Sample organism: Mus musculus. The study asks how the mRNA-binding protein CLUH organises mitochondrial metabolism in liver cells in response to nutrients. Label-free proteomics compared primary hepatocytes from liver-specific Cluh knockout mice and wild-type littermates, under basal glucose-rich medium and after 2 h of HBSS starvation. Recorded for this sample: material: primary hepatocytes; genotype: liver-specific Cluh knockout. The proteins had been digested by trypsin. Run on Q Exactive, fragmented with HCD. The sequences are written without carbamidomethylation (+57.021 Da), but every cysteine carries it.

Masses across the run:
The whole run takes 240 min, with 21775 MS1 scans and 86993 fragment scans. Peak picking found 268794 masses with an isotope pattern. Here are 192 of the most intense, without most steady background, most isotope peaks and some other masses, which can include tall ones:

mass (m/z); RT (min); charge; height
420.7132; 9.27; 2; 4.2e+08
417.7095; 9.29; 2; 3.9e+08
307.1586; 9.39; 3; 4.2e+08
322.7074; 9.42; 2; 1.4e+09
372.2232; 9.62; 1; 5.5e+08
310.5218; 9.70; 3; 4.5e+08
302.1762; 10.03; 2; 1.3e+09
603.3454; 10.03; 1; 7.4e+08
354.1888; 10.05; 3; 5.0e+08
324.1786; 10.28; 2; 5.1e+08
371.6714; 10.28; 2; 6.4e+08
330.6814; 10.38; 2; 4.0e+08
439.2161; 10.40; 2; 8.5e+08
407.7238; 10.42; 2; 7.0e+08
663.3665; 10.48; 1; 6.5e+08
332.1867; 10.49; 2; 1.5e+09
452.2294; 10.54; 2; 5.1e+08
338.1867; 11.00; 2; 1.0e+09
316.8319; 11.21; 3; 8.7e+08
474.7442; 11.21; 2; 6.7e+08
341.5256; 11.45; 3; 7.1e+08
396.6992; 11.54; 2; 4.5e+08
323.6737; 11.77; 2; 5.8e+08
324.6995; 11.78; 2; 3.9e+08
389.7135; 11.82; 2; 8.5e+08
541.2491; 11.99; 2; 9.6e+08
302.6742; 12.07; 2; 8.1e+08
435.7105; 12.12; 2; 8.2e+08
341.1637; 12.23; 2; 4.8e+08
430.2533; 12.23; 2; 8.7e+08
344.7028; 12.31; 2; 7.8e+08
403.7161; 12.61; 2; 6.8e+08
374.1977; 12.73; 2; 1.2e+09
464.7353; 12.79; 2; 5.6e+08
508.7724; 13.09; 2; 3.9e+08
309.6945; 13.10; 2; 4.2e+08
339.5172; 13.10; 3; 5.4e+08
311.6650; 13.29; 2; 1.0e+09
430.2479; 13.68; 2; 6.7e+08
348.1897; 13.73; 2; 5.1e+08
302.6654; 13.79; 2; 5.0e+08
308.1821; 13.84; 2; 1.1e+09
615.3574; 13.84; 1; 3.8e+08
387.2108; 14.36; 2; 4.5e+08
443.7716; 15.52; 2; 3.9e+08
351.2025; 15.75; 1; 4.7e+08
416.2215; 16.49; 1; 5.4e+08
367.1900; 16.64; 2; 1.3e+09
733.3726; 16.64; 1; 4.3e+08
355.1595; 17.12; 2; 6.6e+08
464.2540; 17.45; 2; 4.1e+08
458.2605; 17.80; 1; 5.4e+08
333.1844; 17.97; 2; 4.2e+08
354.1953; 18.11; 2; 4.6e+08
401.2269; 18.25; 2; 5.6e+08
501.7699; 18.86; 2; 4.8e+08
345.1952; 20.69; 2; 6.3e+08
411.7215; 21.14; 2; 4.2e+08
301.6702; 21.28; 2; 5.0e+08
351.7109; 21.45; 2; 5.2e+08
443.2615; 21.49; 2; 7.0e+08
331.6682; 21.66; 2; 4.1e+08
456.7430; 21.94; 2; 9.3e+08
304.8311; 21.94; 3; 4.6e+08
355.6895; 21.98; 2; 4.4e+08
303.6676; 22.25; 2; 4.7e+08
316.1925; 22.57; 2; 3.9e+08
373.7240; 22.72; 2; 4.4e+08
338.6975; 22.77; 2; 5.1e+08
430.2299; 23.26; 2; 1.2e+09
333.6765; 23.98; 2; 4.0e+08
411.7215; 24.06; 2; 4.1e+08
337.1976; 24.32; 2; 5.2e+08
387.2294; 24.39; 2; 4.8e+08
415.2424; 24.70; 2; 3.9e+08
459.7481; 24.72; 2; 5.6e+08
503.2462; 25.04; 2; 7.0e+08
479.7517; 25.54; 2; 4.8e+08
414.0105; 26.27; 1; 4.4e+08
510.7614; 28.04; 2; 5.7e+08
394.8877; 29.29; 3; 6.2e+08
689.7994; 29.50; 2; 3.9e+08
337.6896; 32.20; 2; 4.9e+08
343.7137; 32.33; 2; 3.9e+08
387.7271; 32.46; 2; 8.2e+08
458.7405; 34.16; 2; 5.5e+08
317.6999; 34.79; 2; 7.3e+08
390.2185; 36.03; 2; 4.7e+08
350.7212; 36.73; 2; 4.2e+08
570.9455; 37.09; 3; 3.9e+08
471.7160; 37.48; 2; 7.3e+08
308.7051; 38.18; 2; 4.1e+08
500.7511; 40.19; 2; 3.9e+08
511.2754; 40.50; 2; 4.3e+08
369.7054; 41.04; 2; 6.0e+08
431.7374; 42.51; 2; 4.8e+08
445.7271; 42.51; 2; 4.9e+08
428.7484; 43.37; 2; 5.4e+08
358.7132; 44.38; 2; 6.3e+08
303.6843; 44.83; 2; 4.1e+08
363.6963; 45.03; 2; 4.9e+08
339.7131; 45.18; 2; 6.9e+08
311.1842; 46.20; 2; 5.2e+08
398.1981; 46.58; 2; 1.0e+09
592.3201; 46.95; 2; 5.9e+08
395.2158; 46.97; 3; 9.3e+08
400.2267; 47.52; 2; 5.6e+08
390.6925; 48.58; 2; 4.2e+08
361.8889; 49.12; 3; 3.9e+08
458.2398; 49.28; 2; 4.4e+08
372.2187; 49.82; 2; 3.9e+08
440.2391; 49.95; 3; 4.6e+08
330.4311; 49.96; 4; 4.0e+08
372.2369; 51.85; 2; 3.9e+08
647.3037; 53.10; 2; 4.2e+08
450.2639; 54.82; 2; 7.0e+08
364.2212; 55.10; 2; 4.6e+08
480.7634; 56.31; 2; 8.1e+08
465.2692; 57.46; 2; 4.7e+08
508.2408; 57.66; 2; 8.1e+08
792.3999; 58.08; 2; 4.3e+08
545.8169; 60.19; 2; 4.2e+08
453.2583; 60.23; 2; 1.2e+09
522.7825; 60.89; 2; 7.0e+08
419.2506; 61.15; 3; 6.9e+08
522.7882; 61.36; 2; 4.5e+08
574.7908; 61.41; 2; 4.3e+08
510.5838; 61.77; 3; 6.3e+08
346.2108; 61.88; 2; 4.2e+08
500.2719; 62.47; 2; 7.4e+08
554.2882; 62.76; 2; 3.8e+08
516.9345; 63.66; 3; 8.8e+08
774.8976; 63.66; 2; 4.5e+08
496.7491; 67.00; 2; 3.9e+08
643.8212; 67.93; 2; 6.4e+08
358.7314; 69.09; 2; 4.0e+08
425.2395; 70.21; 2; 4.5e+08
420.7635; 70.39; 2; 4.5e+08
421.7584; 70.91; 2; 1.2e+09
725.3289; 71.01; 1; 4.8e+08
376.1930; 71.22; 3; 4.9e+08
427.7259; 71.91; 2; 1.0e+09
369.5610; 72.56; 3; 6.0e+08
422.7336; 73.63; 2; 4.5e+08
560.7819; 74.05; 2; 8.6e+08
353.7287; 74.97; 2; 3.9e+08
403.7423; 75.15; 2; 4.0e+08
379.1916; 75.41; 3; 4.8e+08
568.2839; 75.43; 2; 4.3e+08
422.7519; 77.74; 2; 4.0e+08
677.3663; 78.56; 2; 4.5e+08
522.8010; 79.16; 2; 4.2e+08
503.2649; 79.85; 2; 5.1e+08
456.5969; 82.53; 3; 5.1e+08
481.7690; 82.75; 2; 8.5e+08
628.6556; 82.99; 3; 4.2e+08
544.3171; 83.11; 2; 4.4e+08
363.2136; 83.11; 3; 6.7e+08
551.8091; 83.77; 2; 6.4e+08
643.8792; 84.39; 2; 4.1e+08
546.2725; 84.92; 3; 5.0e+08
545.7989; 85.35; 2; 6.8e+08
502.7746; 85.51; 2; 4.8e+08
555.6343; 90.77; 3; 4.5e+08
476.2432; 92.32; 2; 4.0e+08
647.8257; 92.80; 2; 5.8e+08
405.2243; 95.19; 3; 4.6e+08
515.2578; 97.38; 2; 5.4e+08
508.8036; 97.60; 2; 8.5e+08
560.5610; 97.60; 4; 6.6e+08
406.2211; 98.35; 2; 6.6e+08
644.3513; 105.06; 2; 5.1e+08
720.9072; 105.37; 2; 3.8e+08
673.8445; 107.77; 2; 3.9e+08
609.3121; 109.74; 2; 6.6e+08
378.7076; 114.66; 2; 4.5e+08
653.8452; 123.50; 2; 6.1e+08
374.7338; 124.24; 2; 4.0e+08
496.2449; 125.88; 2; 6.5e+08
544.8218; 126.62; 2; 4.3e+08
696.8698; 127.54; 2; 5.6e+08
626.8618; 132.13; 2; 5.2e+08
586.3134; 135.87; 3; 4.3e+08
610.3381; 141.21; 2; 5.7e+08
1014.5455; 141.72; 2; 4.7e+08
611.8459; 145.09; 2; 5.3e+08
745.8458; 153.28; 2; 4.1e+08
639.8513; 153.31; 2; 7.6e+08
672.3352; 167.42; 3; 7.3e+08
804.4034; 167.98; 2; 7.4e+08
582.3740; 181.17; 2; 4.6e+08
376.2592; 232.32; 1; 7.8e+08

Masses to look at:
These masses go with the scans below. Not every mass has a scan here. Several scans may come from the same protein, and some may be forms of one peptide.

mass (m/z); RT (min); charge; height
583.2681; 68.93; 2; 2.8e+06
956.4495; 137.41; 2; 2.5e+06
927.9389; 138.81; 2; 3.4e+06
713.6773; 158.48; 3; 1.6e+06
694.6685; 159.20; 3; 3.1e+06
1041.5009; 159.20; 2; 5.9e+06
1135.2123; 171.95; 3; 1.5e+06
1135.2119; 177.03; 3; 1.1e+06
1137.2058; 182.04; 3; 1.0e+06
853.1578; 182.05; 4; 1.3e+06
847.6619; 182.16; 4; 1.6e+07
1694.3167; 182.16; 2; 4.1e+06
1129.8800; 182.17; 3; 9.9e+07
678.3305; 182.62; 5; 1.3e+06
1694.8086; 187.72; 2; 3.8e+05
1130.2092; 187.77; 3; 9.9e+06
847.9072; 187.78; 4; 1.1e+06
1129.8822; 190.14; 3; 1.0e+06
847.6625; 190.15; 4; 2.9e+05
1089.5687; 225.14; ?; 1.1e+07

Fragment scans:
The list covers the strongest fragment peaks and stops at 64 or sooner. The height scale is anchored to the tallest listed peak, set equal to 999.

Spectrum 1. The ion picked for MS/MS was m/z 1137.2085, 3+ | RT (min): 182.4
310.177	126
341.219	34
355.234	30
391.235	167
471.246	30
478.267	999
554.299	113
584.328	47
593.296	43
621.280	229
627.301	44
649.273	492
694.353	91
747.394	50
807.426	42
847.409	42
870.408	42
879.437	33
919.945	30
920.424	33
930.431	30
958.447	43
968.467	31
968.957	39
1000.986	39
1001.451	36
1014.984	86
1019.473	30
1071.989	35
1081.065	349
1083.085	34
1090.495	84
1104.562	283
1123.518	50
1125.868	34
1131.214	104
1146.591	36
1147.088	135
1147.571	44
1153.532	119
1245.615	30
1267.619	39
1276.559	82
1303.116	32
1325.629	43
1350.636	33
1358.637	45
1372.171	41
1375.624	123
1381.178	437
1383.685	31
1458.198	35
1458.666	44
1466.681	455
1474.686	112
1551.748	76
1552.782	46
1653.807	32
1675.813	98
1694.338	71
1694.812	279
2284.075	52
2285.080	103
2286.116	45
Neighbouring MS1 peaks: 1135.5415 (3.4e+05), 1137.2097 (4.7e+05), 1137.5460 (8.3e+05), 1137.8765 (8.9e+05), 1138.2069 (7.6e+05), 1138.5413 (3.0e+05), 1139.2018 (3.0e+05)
Putative peptide: unknown

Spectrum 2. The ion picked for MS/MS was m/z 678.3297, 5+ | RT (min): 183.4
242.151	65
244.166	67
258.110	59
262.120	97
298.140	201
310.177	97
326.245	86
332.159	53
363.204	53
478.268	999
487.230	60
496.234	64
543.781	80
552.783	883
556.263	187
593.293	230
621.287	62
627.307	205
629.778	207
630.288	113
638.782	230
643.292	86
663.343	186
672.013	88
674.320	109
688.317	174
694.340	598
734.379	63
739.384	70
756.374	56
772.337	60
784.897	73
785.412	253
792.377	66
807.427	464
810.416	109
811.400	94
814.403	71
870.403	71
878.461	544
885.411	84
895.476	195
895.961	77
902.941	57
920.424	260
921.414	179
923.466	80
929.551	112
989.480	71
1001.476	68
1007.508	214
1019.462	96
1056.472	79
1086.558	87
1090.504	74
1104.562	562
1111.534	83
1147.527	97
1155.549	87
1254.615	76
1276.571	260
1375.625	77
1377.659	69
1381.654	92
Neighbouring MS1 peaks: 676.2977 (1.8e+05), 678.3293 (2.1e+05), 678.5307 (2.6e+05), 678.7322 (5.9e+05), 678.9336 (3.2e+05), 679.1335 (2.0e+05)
Putative peptide: GYSFGHPSSVAGEVVFNTGLGGYPEALTDPAYK (90%)
Matched peaks: y4 (478.268), y10^2 (552.783), y6 (694.340), y10 (1104.562), y8 (878.461), y7 (807.427), b13 (1276.571), y5 (593.293), b13^2 (638.782), y9 (1007.508), b13-H2O^2 (629.778), int PEA (298.140), b14^2 (688.317), y2 (310.177), int FN (262.120), b12 (1147.527), b10 (1019.462), b16^2 (811.400), y13 (1381.654), y10-H2O (1086.558), y10-H2O^2 (543.781), b14 (1375.625), b11 (1090.504), int AGE (258.110), int PAY (332.159), y3-H2O (363.204)

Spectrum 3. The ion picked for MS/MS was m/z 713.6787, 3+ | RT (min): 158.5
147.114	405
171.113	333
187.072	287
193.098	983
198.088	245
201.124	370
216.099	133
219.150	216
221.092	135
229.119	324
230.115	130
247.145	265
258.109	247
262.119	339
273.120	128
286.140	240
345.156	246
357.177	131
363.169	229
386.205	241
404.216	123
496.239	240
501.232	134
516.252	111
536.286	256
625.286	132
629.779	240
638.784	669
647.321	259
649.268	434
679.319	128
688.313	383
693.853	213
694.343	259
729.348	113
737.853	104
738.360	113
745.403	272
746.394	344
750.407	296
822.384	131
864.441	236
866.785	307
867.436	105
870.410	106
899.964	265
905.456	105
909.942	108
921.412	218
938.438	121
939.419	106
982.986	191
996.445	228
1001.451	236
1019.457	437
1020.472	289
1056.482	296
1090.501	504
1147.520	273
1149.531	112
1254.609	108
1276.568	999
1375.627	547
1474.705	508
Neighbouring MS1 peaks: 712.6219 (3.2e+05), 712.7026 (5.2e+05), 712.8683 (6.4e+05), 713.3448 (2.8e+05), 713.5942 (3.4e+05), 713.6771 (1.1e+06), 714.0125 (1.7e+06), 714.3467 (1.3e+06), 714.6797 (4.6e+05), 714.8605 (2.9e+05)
Relative to scan 2, the neutral mass is about 1248.60 Da lighter. The peaks in common include that scan's b10, b11, b12, b13, b13^2, b14 and b14^2.
Putative peptide: GYSFGHPSSVAGEVVFNTGLGG (90%)
Matched peaks: b13 (1276.568), a2 (193.098), b13^2 (638.784), b14 (1375.627), b15 (1474.705), b11 (1090.501), b10 (1019.457), b6 (649.268), b14^2 (688.313), int EV-CO (201.124), y8-H2O (746.394), int FN (262.119), int VA (171.113), int EV (229.119), int GE (187.072), b12 (1147.520), int VF (247.145), y7-H2O (647.321), int AGE (258.109), int FNT-H2O (345.156), int NT-H2O (198.088), y5-H2O (386.205), int GEV (286.140), b13-H2O^2 (629.779), b10-H2O (1001.451), int FNT (363.169), int VF-CO (219.150), b2 (221.092), y6-NH3 (501.232), int NT (216.099), int VAGE (357.177), b14-H2O^2 (679.319), int NTG (273.120), y5 (404.216), b19-H2O^2 (938.438), b15^2 iso1 (738.360), b18-H2O^2 (909.942), b15^2 (737.853)

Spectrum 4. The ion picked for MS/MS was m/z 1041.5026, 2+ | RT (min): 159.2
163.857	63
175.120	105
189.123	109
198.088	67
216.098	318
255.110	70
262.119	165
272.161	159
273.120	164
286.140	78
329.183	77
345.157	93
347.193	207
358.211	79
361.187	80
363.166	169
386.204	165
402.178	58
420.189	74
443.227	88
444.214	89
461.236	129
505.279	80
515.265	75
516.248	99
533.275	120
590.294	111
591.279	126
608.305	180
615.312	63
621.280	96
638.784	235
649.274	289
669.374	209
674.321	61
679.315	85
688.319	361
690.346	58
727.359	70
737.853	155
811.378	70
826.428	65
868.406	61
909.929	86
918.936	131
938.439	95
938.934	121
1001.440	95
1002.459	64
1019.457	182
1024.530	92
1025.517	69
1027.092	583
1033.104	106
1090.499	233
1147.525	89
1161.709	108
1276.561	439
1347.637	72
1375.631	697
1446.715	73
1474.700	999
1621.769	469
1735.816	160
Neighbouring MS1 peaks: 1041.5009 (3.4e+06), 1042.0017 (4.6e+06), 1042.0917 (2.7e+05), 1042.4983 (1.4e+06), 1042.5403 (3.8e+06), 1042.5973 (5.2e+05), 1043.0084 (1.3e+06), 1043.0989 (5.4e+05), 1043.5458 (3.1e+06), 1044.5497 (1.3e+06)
Relative to scan 3, the neutral mass is about 57.02 Da lighter. The peaks in common include scan 3's b11, b12, b13, b13^2, b14, b14^2, b15 and b15^2. Moved by the same mass: that scan's y5 to 347.193 (y4 here).
Putative peptide: GYSFGHPSSVAGEVVFNTGLG (99%)
Matched peaks: b15 (1474.700), b14 (1375.631), b16 (1621.769), b13 (1276.561), b14^2 (688.319), int NT (216.098), b6 (649.274), b13^2 (638.784), b11 (1090.499), y4 (347.193), b10 (1019.457), y6 (608.305), int FNT (363.166), int NTGL (386.204), int FN (262.119), int NTG (273.120), b17 (1735.816), int TGL (272.161), b15^2 (737.853), b18^2 (918.936), y5 (461.236), y6-NH3 (591.279), b19-NH3^2 (938.934), y6-H2O (590.294), y2 (189.123), a6 (621.280), b19-H2O^2 (938.439), b10-H2O (1001.440), int FNT-H2O (345.157), y5-NH3 (444.214), b12 (1147.525), y5-H2O (443.227), b18-H2O^2 (909.929), b14-H2O^2 (679.315), int VFN (361.187), int GEV (286.140), y4-H2O (329.183), int FNTG (420.189), a14 (1347.637), int NTG-H2O (255.110), int NT-H2O (198.088), b17^2 (868.406), y7-NH3 (690.346)

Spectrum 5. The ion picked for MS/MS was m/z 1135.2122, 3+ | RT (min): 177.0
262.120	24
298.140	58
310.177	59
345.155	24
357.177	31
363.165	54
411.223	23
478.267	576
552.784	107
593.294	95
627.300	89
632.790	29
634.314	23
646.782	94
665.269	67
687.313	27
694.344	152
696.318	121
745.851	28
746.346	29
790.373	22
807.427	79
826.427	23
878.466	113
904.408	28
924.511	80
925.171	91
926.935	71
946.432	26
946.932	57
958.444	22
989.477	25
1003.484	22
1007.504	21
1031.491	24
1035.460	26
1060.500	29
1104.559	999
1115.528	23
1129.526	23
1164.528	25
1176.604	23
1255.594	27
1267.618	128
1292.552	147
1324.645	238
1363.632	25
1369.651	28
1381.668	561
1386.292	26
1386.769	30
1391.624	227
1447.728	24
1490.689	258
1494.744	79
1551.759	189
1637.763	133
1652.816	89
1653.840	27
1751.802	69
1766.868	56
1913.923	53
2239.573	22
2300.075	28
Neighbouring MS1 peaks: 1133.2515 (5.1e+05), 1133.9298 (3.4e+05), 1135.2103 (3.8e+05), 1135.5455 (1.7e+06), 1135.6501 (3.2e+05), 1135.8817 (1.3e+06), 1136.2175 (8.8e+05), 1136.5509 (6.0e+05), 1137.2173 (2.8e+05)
Against scan 2, the neutral mass is about 16.00 Da heavier. The peaks in common include scan 2's y5, y6, y7, y8, y9, y10, y10^2 and y13. Moved by the same mass, divided by the ion's charge: that scan's b10 to 1035.460, b13 to 1292.552, b13^2 to 646.782, b14 to 1391.624, b14^2 to 696.318.
Putative peptide: GYSFGH(ox)PSSVAGEVVFNTGLGGYPEALTDPAYK (65%)
Matched peaks: y10 (1104.559), y4 (478.267), y13 (1381.668), b15 (1490.689), y12 (1324.645), b14 (1391.624), y15 (1551.759), y6 (694.344), b13 (1292.552), b16 (1637.763), y11 (1267.618), b14^2 (696.318), y8 (878.466), y10^2 (552.784), y5 (593.294), b13^2 (646.782), y16 (1652.816), int PEALTD (627.300), y14 (1494.744), y7 (807.427), b18^2 (926.935), b17 (1751.802), b6 (665.269), y2 (310.177), int PEA (298.140), b19-NH3^2 (946.932), y17 (1766.868), int FNT (363.165), y18 (1913.923), int VAGE (357.177), b15^2 iso1 (746.346), b22-NH3^2 (1060.500), b15^2 (745.851), b23 (2300.075), b14-H2O^2 (687.313), b19-H2O^2 (946.432), b10 (1035.460), a14 (1363.632), int FNT-H2O (345.155), int FN (262.120), b21-H2O^2 (1031.491), precursor-NH3^3 (1129.526), int PEAL (411.223), y11^2 (634.314), b20-NH3^2 (1003.484), y9 (1007.504)

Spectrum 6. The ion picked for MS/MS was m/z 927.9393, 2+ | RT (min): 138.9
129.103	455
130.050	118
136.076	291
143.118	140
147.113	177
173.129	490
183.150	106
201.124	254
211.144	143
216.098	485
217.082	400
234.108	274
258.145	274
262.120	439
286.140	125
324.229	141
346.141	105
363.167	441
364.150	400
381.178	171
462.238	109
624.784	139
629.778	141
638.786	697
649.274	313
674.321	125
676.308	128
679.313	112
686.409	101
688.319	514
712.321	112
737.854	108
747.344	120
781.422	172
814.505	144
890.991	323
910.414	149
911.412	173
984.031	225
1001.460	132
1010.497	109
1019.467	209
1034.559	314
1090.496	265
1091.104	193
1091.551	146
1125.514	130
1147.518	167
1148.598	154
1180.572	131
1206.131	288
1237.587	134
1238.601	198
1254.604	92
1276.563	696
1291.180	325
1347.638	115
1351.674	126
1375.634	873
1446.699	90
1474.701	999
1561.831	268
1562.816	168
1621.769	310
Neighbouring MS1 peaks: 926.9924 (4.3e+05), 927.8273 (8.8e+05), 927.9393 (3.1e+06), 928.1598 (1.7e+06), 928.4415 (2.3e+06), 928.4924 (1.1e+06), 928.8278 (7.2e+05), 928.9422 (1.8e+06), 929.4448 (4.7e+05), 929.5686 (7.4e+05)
Relative to scan 4, this peptide measures about 227.13 Da lighter. Recurring here: that scan's b12, b13, b13^2, b14, b14^2, b15, b15^2 and b16. Moved by the same mass: scan 4's y5 to 234.108 (y2 here), y6 to 381.178 (y3 here).
Putative peptide: GYSFGHPSSVAGEVVFNT (90%)
Matched peaks: b15 (1474.701), b14 (1375.634), b13^2 (638.786), b13 (1276.563), b14^2 (688.319), y2-H2O (216.098), y3-H2O (363.167), int FN (262.120), y2-NH3 (217.082), y3-NH3 (364.150), b6 (649.274), b16 (1621.769), immonium Y (136.076), int SVA (258.145), y2 (234.108), b11 (1090.496), b10 (1019.467), y3 (381.178), b12 (1147.518), b13-H2O^2 (629.778), int GEV (286.140), a14 (1347.638), b14-H2O^2 (679.313), y4-H2O (462.238), b15^2 (737.854), a15 (1446.699)

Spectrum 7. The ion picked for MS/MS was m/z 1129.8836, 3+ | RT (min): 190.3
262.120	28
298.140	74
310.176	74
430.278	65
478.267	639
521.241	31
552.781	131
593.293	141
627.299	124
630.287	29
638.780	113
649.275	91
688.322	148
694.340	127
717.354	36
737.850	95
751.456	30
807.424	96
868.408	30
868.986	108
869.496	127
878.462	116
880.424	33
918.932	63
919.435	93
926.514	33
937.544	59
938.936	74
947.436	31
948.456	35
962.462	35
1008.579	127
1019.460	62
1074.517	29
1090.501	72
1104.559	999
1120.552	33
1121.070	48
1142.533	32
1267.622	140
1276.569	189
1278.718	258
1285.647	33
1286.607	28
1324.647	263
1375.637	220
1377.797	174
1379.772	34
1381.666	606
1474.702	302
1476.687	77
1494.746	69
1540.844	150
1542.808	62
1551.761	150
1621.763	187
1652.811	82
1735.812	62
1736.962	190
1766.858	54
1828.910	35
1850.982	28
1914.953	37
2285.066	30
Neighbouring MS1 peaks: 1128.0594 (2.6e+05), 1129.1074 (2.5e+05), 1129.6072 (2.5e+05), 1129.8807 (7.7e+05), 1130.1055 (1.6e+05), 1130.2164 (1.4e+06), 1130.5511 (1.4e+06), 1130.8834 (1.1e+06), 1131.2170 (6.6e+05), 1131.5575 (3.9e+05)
The same neutral mass as scan 2, in a different charge state, but 7 min later. Recurring here: scan 2's y4, y5, y6, y7, y8, y10, y10^2 and y13.
Putative peptide: GYSFGHPSSVAGEVVFNTGLGGYPEALTDPAYK (99%)
Matched peaks: y10 (1104.559), y4 (478.267), y13 (1381.666), b15 (1474.702), y12 (1324.647), b14 (1375.637), b13 (1276.569), b16 (1621.763), y15 (1551.761), b14^2 (688.322), y5 (593.293), y11 (1267.622), y10^2 (552.781), y6 (694.340), int PEALTD (627.299), y8 (878.462), b13^2 (638.780), y7 (807.424), b15^2 (737.850), b18^2 iso1 (919.435), b6 (649.275), y16 (1652.811), y2 (310.176), b19-NH3^2 (938.936), int PEA (298.140), b11 (1090.501), y14 (1494.746), b18^2 (918.932), b17 (1735.812), b10 (1019.460), y17 (1766.858), y21^2 (1121.070), y18-H2O^2 (948.456), b23^2 (1142.533), b19^2 (947.436), b17^2 (868.408), int FN (262.120)

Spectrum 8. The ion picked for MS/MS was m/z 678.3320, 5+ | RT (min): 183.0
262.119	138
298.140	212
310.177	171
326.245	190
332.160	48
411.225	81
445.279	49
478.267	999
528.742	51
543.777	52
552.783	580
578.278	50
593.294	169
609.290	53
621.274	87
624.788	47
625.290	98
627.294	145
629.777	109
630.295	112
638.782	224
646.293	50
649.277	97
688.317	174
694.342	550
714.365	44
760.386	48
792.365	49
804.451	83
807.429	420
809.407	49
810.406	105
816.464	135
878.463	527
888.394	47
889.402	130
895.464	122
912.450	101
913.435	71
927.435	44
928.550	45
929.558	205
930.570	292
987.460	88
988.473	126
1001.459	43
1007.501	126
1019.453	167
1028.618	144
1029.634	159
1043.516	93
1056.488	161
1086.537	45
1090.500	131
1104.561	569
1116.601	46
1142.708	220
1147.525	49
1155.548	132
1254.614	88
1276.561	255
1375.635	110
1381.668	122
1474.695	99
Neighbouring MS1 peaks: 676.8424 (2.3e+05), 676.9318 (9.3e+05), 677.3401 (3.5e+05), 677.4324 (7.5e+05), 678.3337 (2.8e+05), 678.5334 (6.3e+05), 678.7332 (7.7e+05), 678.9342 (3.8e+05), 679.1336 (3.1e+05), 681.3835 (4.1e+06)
Same neutral mass as scan 7, in a different charge state, but 7 min earlier. The peaks in common include scan 7's y4, y5, y6, y7, y8, y10, y10^2 and y13.
Putative peptide: GYSFGHPSSVAGEVVFNTGLGGYPEALTDPAYK (99%)
Matched peaks: y4 (478.267), y10^2 (552.783), y10 (1104.561), y6 (694.342), y8 (878.463), y7 (807.429), b13 (1276.561), b13^2 (638.782), int PEA (298.140), b14^2 (688.317), y2 (310.177), y5 (593.294), b10 (1019.453), int FN (262.119), b11 (1090.500), y9 (1007.501), y13 (1381.668), b14 (1375.635), b13-H2O^2 (629.777), b15 (1474.695), b6 (649.277), a6 (621.274), int PEAL (411.225), y10-H2O^2 (543.777), b12 (1147.525), int PAY (332.160), y10-H2O (1086.537), b10-H2O (1001.459)

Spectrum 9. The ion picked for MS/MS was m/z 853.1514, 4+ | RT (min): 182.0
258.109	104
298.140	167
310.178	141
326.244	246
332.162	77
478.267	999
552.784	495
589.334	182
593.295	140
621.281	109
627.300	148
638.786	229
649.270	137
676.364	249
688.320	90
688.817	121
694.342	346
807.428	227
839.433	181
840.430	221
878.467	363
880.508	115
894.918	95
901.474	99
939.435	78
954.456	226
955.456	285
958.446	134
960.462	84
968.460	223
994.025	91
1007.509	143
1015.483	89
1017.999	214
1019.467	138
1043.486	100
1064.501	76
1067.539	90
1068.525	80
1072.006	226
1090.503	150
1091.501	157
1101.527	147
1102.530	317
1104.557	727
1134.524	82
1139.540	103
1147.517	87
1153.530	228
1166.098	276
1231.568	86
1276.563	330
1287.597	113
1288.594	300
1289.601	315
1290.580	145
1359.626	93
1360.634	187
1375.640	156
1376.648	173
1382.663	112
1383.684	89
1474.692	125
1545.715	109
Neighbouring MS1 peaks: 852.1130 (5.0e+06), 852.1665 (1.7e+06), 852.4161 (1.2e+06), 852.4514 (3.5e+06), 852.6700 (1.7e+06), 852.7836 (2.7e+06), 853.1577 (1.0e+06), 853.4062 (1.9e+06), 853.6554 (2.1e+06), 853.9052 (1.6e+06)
Putative peptide: none found

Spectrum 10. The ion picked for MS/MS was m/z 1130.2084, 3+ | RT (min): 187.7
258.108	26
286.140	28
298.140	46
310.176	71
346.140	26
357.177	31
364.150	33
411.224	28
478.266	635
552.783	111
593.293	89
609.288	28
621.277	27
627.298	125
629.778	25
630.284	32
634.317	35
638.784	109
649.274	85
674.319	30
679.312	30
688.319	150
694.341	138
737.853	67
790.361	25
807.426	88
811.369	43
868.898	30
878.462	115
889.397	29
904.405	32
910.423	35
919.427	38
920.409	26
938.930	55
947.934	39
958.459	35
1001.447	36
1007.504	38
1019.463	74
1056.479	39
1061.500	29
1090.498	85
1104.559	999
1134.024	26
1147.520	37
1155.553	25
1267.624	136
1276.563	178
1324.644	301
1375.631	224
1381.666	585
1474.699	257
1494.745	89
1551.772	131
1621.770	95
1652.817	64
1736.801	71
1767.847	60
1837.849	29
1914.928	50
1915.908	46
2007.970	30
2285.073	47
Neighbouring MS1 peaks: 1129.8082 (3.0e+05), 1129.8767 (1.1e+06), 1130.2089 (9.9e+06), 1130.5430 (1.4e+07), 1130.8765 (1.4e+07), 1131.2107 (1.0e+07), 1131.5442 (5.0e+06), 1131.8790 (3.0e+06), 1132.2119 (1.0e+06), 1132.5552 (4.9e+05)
Compared with scan 7, this peptide measures about 0.97 Da heavier. Shared peaks include that scan's y10, y10^2, y11, y12, y13, y14, y15 and y16. Moved by the same mass, divided by the ion's charge: scan 7's b17 to 1736.801, b17^2 to 868.898, b18^2 to 919.427, b19^2 to 947.934, y17 to 1767.847.
Putative peptide: GYSFGHPSSVAGEVVFN(deam)TGLGGYPEALTDPAYK (99%)
Matched peaks: y10 (1104.559), y4 (478.266), y13 (1381.666), y12 (1324.644), b15 (1474.699), b14 (1375.631), b13 (1276.563), b14^2 (688.319), y6 (694.341), y11 (1267.624), y15 (1551.772), int PEALTD (627.298), y8 (878.462), y10^2 (552.783), b13^2 (638.784), b16 (1621.770), y5 (593.293), y14 (1494.745), y7 (807.426), b11 (1090.498), b6 (649.274), b10 (1019.463), y2 (310.176), b17 (1736.801), b15^2 (737.853), y16 (1652.817), y17 (1767.847), b19-H2O^2 (938.930), y18 (1914.928), b23 (2285.073), int PEA (298.140), b19^2 (947.934), y9 (1007.504), b18^2 (919.427), b12 (1147.520), b10-H2O (1001.447), b18-H2O^2 (910.423), y11^2 (634.317), int FN(deam)T (364.150), b13-H2O^2 iso1 (630.284), int VAGE (357.177), b14-H2O^2 (679.312), b17^2 (868.898), b22^2 (1061.500), b18 (1837.849), int GEV (286.140), int PEAL (411.224), a6 (621.277), int AGE (258.108), int FN(deam)T-H2O (346.140), b23-H2O^2 (1134.024), b13-H2O^2 (629.778)

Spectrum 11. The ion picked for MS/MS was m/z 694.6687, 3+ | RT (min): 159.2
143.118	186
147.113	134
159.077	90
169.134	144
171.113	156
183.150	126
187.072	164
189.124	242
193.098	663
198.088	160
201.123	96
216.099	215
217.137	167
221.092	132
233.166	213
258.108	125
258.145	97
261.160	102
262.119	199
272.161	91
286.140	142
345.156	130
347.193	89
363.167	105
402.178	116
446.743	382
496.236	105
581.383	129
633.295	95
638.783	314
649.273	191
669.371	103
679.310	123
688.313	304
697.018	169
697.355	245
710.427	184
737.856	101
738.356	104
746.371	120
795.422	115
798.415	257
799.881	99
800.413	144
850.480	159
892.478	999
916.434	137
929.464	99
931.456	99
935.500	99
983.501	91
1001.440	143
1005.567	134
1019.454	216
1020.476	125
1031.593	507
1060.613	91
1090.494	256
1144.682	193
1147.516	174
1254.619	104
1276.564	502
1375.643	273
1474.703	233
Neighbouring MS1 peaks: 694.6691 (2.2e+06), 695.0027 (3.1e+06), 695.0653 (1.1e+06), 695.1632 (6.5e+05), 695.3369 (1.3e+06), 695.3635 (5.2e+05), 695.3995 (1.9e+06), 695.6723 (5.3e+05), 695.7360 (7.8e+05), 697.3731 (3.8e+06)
Same neutral mass as scan 4, in a different charge state and at about the same time. Recurring here: scan 4's b13, b13^2, b14, b14^2, b15, b15^2, y2 and y4.
Putative peptide: GYSFGHPSSVAGEVVFNTGLG (99%)
Matched peaks: a2 (193.098), b13 (1276.564), b13^2 (638.783), b14^2 (688.313), b14 (1375.643), b11 (1090.494), y2 (189.124), b15 (1474.703), b10 (1019.454), b6 (649.273), b12 (1147.516), y2-H2O (171.113), b10-H2O (1001.440), int GEV (286.140), b2 (221.092), int FNT-H2O (345.156), int AGE (258.108), b14-H2O^2 (679.310), int FNT (363.167), b15^2 iso1 (738.356), b15^2 (737.856), y19^2 (931.456), y9 (935.500), int SVA (258.145), int TGL (272.161), y4 (347.193)

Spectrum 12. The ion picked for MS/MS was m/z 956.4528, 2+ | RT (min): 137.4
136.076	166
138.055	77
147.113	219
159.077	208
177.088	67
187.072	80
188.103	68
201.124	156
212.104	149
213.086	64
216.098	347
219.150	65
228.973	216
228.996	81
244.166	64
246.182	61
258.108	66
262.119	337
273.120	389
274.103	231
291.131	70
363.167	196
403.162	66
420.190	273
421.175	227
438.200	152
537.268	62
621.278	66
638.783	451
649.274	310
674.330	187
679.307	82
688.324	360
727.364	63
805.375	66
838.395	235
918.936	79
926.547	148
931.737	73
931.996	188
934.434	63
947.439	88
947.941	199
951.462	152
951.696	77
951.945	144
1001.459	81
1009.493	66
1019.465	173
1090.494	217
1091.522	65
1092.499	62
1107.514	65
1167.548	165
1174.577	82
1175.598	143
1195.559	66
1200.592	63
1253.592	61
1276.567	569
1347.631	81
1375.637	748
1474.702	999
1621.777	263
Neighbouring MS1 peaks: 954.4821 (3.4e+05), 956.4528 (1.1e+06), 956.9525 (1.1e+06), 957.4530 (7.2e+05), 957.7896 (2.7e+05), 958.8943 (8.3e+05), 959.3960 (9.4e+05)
Compared with scan 6, this peptide measures about 57.03 Da heavier. Recurring here: scan 6's b10, b11, b13, b13^2, b14, b14^2, b15 and b16. Moved by the same mass: scan 6's y2 to 291.131 (y3 here), y3 to 438.200 (y4 here).
Putative peptide: GYSFGHPSSVAGEVVFNTG (99%)
Matched peaks: b15 (1474.702), b14 (1375.637), b13 (1276.567), b13^2 (638.783), y3-H2O (273.120), b14^2 (688.324), int NT (216.098), int FN (262.119), b6 (649.274), y4-H2O (420.190), b16 (1621.777), y3-NH3 (274.103), y4-NH3 (421.175), b11 (1090.494), y2-H2O (159.077), precursor-NH3^2 (947.941), int FNT (363.167), b10 (1019.465), immonium Y (136.076), y4 (438.200), precursor-H2O^2 (947.439), b14-H2O^2 (679.307), b10-H2O (1001.459), a14 (1347.631), int GE (187.072), b18^2 (918.936), y3 (291.131), int NT-CO (188.103), y2 (177.088), int AGE (258.108), y8-NH3 (805.375), a6 (621.278), y5 (537.268)

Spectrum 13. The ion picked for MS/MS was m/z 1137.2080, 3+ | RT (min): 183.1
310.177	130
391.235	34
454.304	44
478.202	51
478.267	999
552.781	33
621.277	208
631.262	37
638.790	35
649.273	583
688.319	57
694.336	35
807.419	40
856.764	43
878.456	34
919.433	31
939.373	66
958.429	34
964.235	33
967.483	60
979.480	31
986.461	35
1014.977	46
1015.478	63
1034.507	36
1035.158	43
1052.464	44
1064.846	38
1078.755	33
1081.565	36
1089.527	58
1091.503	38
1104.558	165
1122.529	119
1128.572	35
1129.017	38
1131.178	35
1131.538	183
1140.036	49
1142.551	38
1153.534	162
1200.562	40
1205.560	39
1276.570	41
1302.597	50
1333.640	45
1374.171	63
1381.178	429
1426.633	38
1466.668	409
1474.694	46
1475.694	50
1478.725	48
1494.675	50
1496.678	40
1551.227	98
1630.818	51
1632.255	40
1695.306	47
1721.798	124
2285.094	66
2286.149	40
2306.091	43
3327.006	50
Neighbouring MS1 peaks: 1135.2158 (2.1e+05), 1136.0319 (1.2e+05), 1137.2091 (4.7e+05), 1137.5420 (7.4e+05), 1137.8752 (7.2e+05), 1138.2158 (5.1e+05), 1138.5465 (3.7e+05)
Putative peptide: no reliable match

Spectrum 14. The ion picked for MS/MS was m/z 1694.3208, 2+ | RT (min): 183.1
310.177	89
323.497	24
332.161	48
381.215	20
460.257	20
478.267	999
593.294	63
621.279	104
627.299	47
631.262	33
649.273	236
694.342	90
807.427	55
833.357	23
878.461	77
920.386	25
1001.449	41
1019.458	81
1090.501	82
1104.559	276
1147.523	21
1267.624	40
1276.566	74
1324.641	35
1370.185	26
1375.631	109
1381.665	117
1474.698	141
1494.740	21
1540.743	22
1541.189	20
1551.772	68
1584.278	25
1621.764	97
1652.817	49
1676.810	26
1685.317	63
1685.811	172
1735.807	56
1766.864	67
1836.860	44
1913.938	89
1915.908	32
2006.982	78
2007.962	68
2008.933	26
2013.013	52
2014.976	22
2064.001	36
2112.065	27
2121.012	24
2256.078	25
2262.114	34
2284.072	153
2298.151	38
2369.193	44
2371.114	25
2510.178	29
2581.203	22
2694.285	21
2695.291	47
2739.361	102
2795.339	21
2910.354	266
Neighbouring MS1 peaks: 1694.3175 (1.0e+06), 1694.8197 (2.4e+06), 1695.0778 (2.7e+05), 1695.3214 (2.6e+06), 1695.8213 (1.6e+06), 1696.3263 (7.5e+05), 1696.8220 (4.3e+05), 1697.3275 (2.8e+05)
The same neutral mass as scan 7, at another charge, but 7 min earlier. Recurring here: scan 7's y10, y11, y12, y13, y14, y15, y16 and y17.
Putative peptide: GYSFGHPSSVAGEVVFNTGLGGYPEALTDPAYK (99%)
Matched peaks: y4 (478.267), y10 (1104.559), b29 (2910.354), b6 (649.273), precursor-NH3^2 (1685.811), b23 (2284.072), b15 (1474.698), y13 (1381.665), b14 (1375.631), a6 (621.279), y27 (2739.361), b16 (1621.764), y6 (694.342), y2 (310.177), y18 (1913.938), b11 (1090.501), b10 (1019.458), b20 (2006.982), y8 (878.461), b13 (1276.566), y15 (1551.772), y17 (1766.864), precursor-H2O^2 (1685.317), y5 (593.294), b17 (1735.807), y7 (807.427), y19 (2013.013), y16 (1652.817), int PAY (332.161), b27 iso1 (2695.291), int PEALTD (627.299), y23 (2369.193), b18 (1836.860), b10-H2O (1001.449), y11 (1267.624), y22 (2298.151), b21 (2064.001), y12 (1324.641), b6-H2O (631.262), b25 (2510.178), y20 (2112.065), y27^2 (1370.185), y31^2 (1584.278), b9 (920.386), a23 (2256.078), b22 (2121.012), b8 (833.357), y30^2 (1540.743), b26 (2581.203), b12 (1147.523), b28 (2795.339), y14 (1494.740), b27 (2694.285), y3 (381.215), y4-H2O (460.257)

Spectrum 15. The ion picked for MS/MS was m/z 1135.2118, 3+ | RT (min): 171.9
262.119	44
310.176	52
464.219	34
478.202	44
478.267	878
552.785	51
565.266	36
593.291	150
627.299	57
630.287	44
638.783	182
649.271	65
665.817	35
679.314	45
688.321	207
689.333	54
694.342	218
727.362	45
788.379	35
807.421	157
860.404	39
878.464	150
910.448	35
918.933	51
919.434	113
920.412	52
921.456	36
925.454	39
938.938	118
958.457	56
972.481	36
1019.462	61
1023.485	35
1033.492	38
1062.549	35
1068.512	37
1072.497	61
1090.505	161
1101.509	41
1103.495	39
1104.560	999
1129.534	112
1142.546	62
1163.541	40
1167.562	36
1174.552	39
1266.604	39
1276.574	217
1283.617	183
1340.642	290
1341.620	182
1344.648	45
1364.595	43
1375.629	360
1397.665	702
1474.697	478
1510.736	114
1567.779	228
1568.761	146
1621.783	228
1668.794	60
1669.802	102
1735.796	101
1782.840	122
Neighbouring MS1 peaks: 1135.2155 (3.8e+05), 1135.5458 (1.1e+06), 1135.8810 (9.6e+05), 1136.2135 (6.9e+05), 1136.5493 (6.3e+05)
Putative peptide: none found

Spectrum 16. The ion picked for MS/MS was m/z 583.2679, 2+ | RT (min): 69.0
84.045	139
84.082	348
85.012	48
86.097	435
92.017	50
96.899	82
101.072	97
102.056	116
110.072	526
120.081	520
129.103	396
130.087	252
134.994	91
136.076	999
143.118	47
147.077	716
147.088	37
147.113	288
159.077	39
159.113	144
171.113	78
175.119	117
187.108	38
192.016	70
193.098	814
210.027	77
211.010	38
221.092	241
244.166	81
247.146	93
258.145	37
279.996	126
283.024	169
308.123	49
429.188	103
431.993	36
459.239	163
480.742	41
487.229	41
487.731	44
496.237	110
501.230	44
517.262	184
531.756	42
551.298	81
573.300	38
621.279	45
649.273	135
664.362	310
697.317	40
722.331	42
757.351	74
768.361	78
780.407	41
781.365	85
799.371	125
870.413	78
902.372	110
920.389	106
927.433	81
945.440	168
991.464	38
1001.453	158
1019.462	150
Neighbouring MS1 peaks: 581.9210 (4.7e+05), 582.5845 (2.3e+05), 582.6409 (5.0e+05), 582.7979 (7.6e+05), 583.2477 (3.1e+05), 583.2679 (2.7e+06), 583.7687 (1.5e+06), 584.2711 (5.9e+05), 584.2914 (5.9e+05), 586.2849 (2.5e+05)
Against scan 11, this peptide measures about 916.46 Da lighter. The peaks in common include scan 11's b2, b6 and b10.
Putative peptide: GYSFGHPSSVAG (60%)
Matched peaks: immonium Y (136.076), a2 (193.098), y2 (147.077), immonium H (110.072), immonium F (120.081), b2 (221.092), y6 (517.262), y10 (945.440), b10-H2O (1001.453), b10 (1019.462), int SV-CO (159.113), b6 (649.273), b9-H2O (902.372), b9 (920.389), int SFGH (429.188), y10-H2O (927.433), int VA (171.113), b3 (308.123), int VA-CO (143.118), a6 (621.279), b10-H2O^2 (501.230), int SV (187.108), a10 (991.464), int SVA (258.145)

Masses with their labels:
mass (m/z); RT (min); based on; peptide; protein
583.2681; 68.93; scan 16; GYSFGHPSSVAG (uncertain); Cps1, if the peptide is right
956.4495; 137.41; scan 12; GYSFGHPSSVAGEVVFNTG; Cps1
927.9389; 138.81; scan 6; GYSFGHPSSVAGEVVFNT; Cps1
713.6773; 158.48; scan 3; GYSFGHPSSVAGEVVFNTGLGG; Cps1
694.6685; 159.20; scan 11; GYSFGHPSSVAGEVVFNTGLG; Cps1
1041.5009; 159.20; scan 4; GYSFGHPSSVAGEVVFNTGLG; Cps1
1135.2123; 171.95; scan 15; unlabelled; -
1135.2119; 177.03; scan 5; GYSFGH(ox)PSSVAGEVVFNTGLGGYPEALTDPAYK (uncertain); Cps1, if the peptide is right
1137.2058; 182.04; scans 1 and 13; unlabelled; -
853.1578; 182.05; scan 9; unlabelled; -
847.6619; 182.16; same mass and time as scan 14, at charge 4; GYSFGHPSSVAGEVVFNTGLGGYPEALTDPAYK; Cps1
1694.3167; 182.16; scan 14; GYSFGHPSSVAGEVVFNTGLGGYPEALTDPAYK; Cps1
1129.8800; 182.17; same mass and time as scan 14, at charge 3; GYSFGHPSSVAGEVVFNTGLGGYPEALTDPAYK; Cps1
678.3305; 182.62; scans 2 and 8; GYSFGHPSSVAGEVVFNTGLGGYPEALTDPAYK; Cps1
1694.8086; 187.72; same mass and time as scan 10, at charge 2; GYSFGHPSSVAGEVVFN(deam)TGLGGYPEALTDPAYK; Cps1
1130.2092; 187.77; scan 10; GYSFGHPSSVAGEVVFN(deam)TGLGGYPEALTDPAYK; Cps1
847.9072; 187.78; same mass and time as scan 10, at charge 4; GYSFGHPSSVAGEVVFN(deam)TGLGGYPEALTDPAYK; Cps1
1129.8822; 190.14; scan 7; GYSFGHPSSVAGEVVFNTGLGGYPEALTDPAYK; Cps1
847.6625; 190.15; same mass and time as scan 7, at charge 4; GYSFGHPSSVAGEVVFNTGLGGYPEALTDPAYK; Cps1
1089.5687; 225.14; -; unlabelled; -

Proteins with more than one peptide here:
- Scans 2, 3, 4, 6, 7, 8, 10, 11, 12 and 14: 5 peptides of Carbamoyl-phosphate synthase [ammonia], mitochondrial (Cps1, Q8C196). These scans cover residues 58-90 of its 1500 residues. Scans 5 and 16 may belong here too.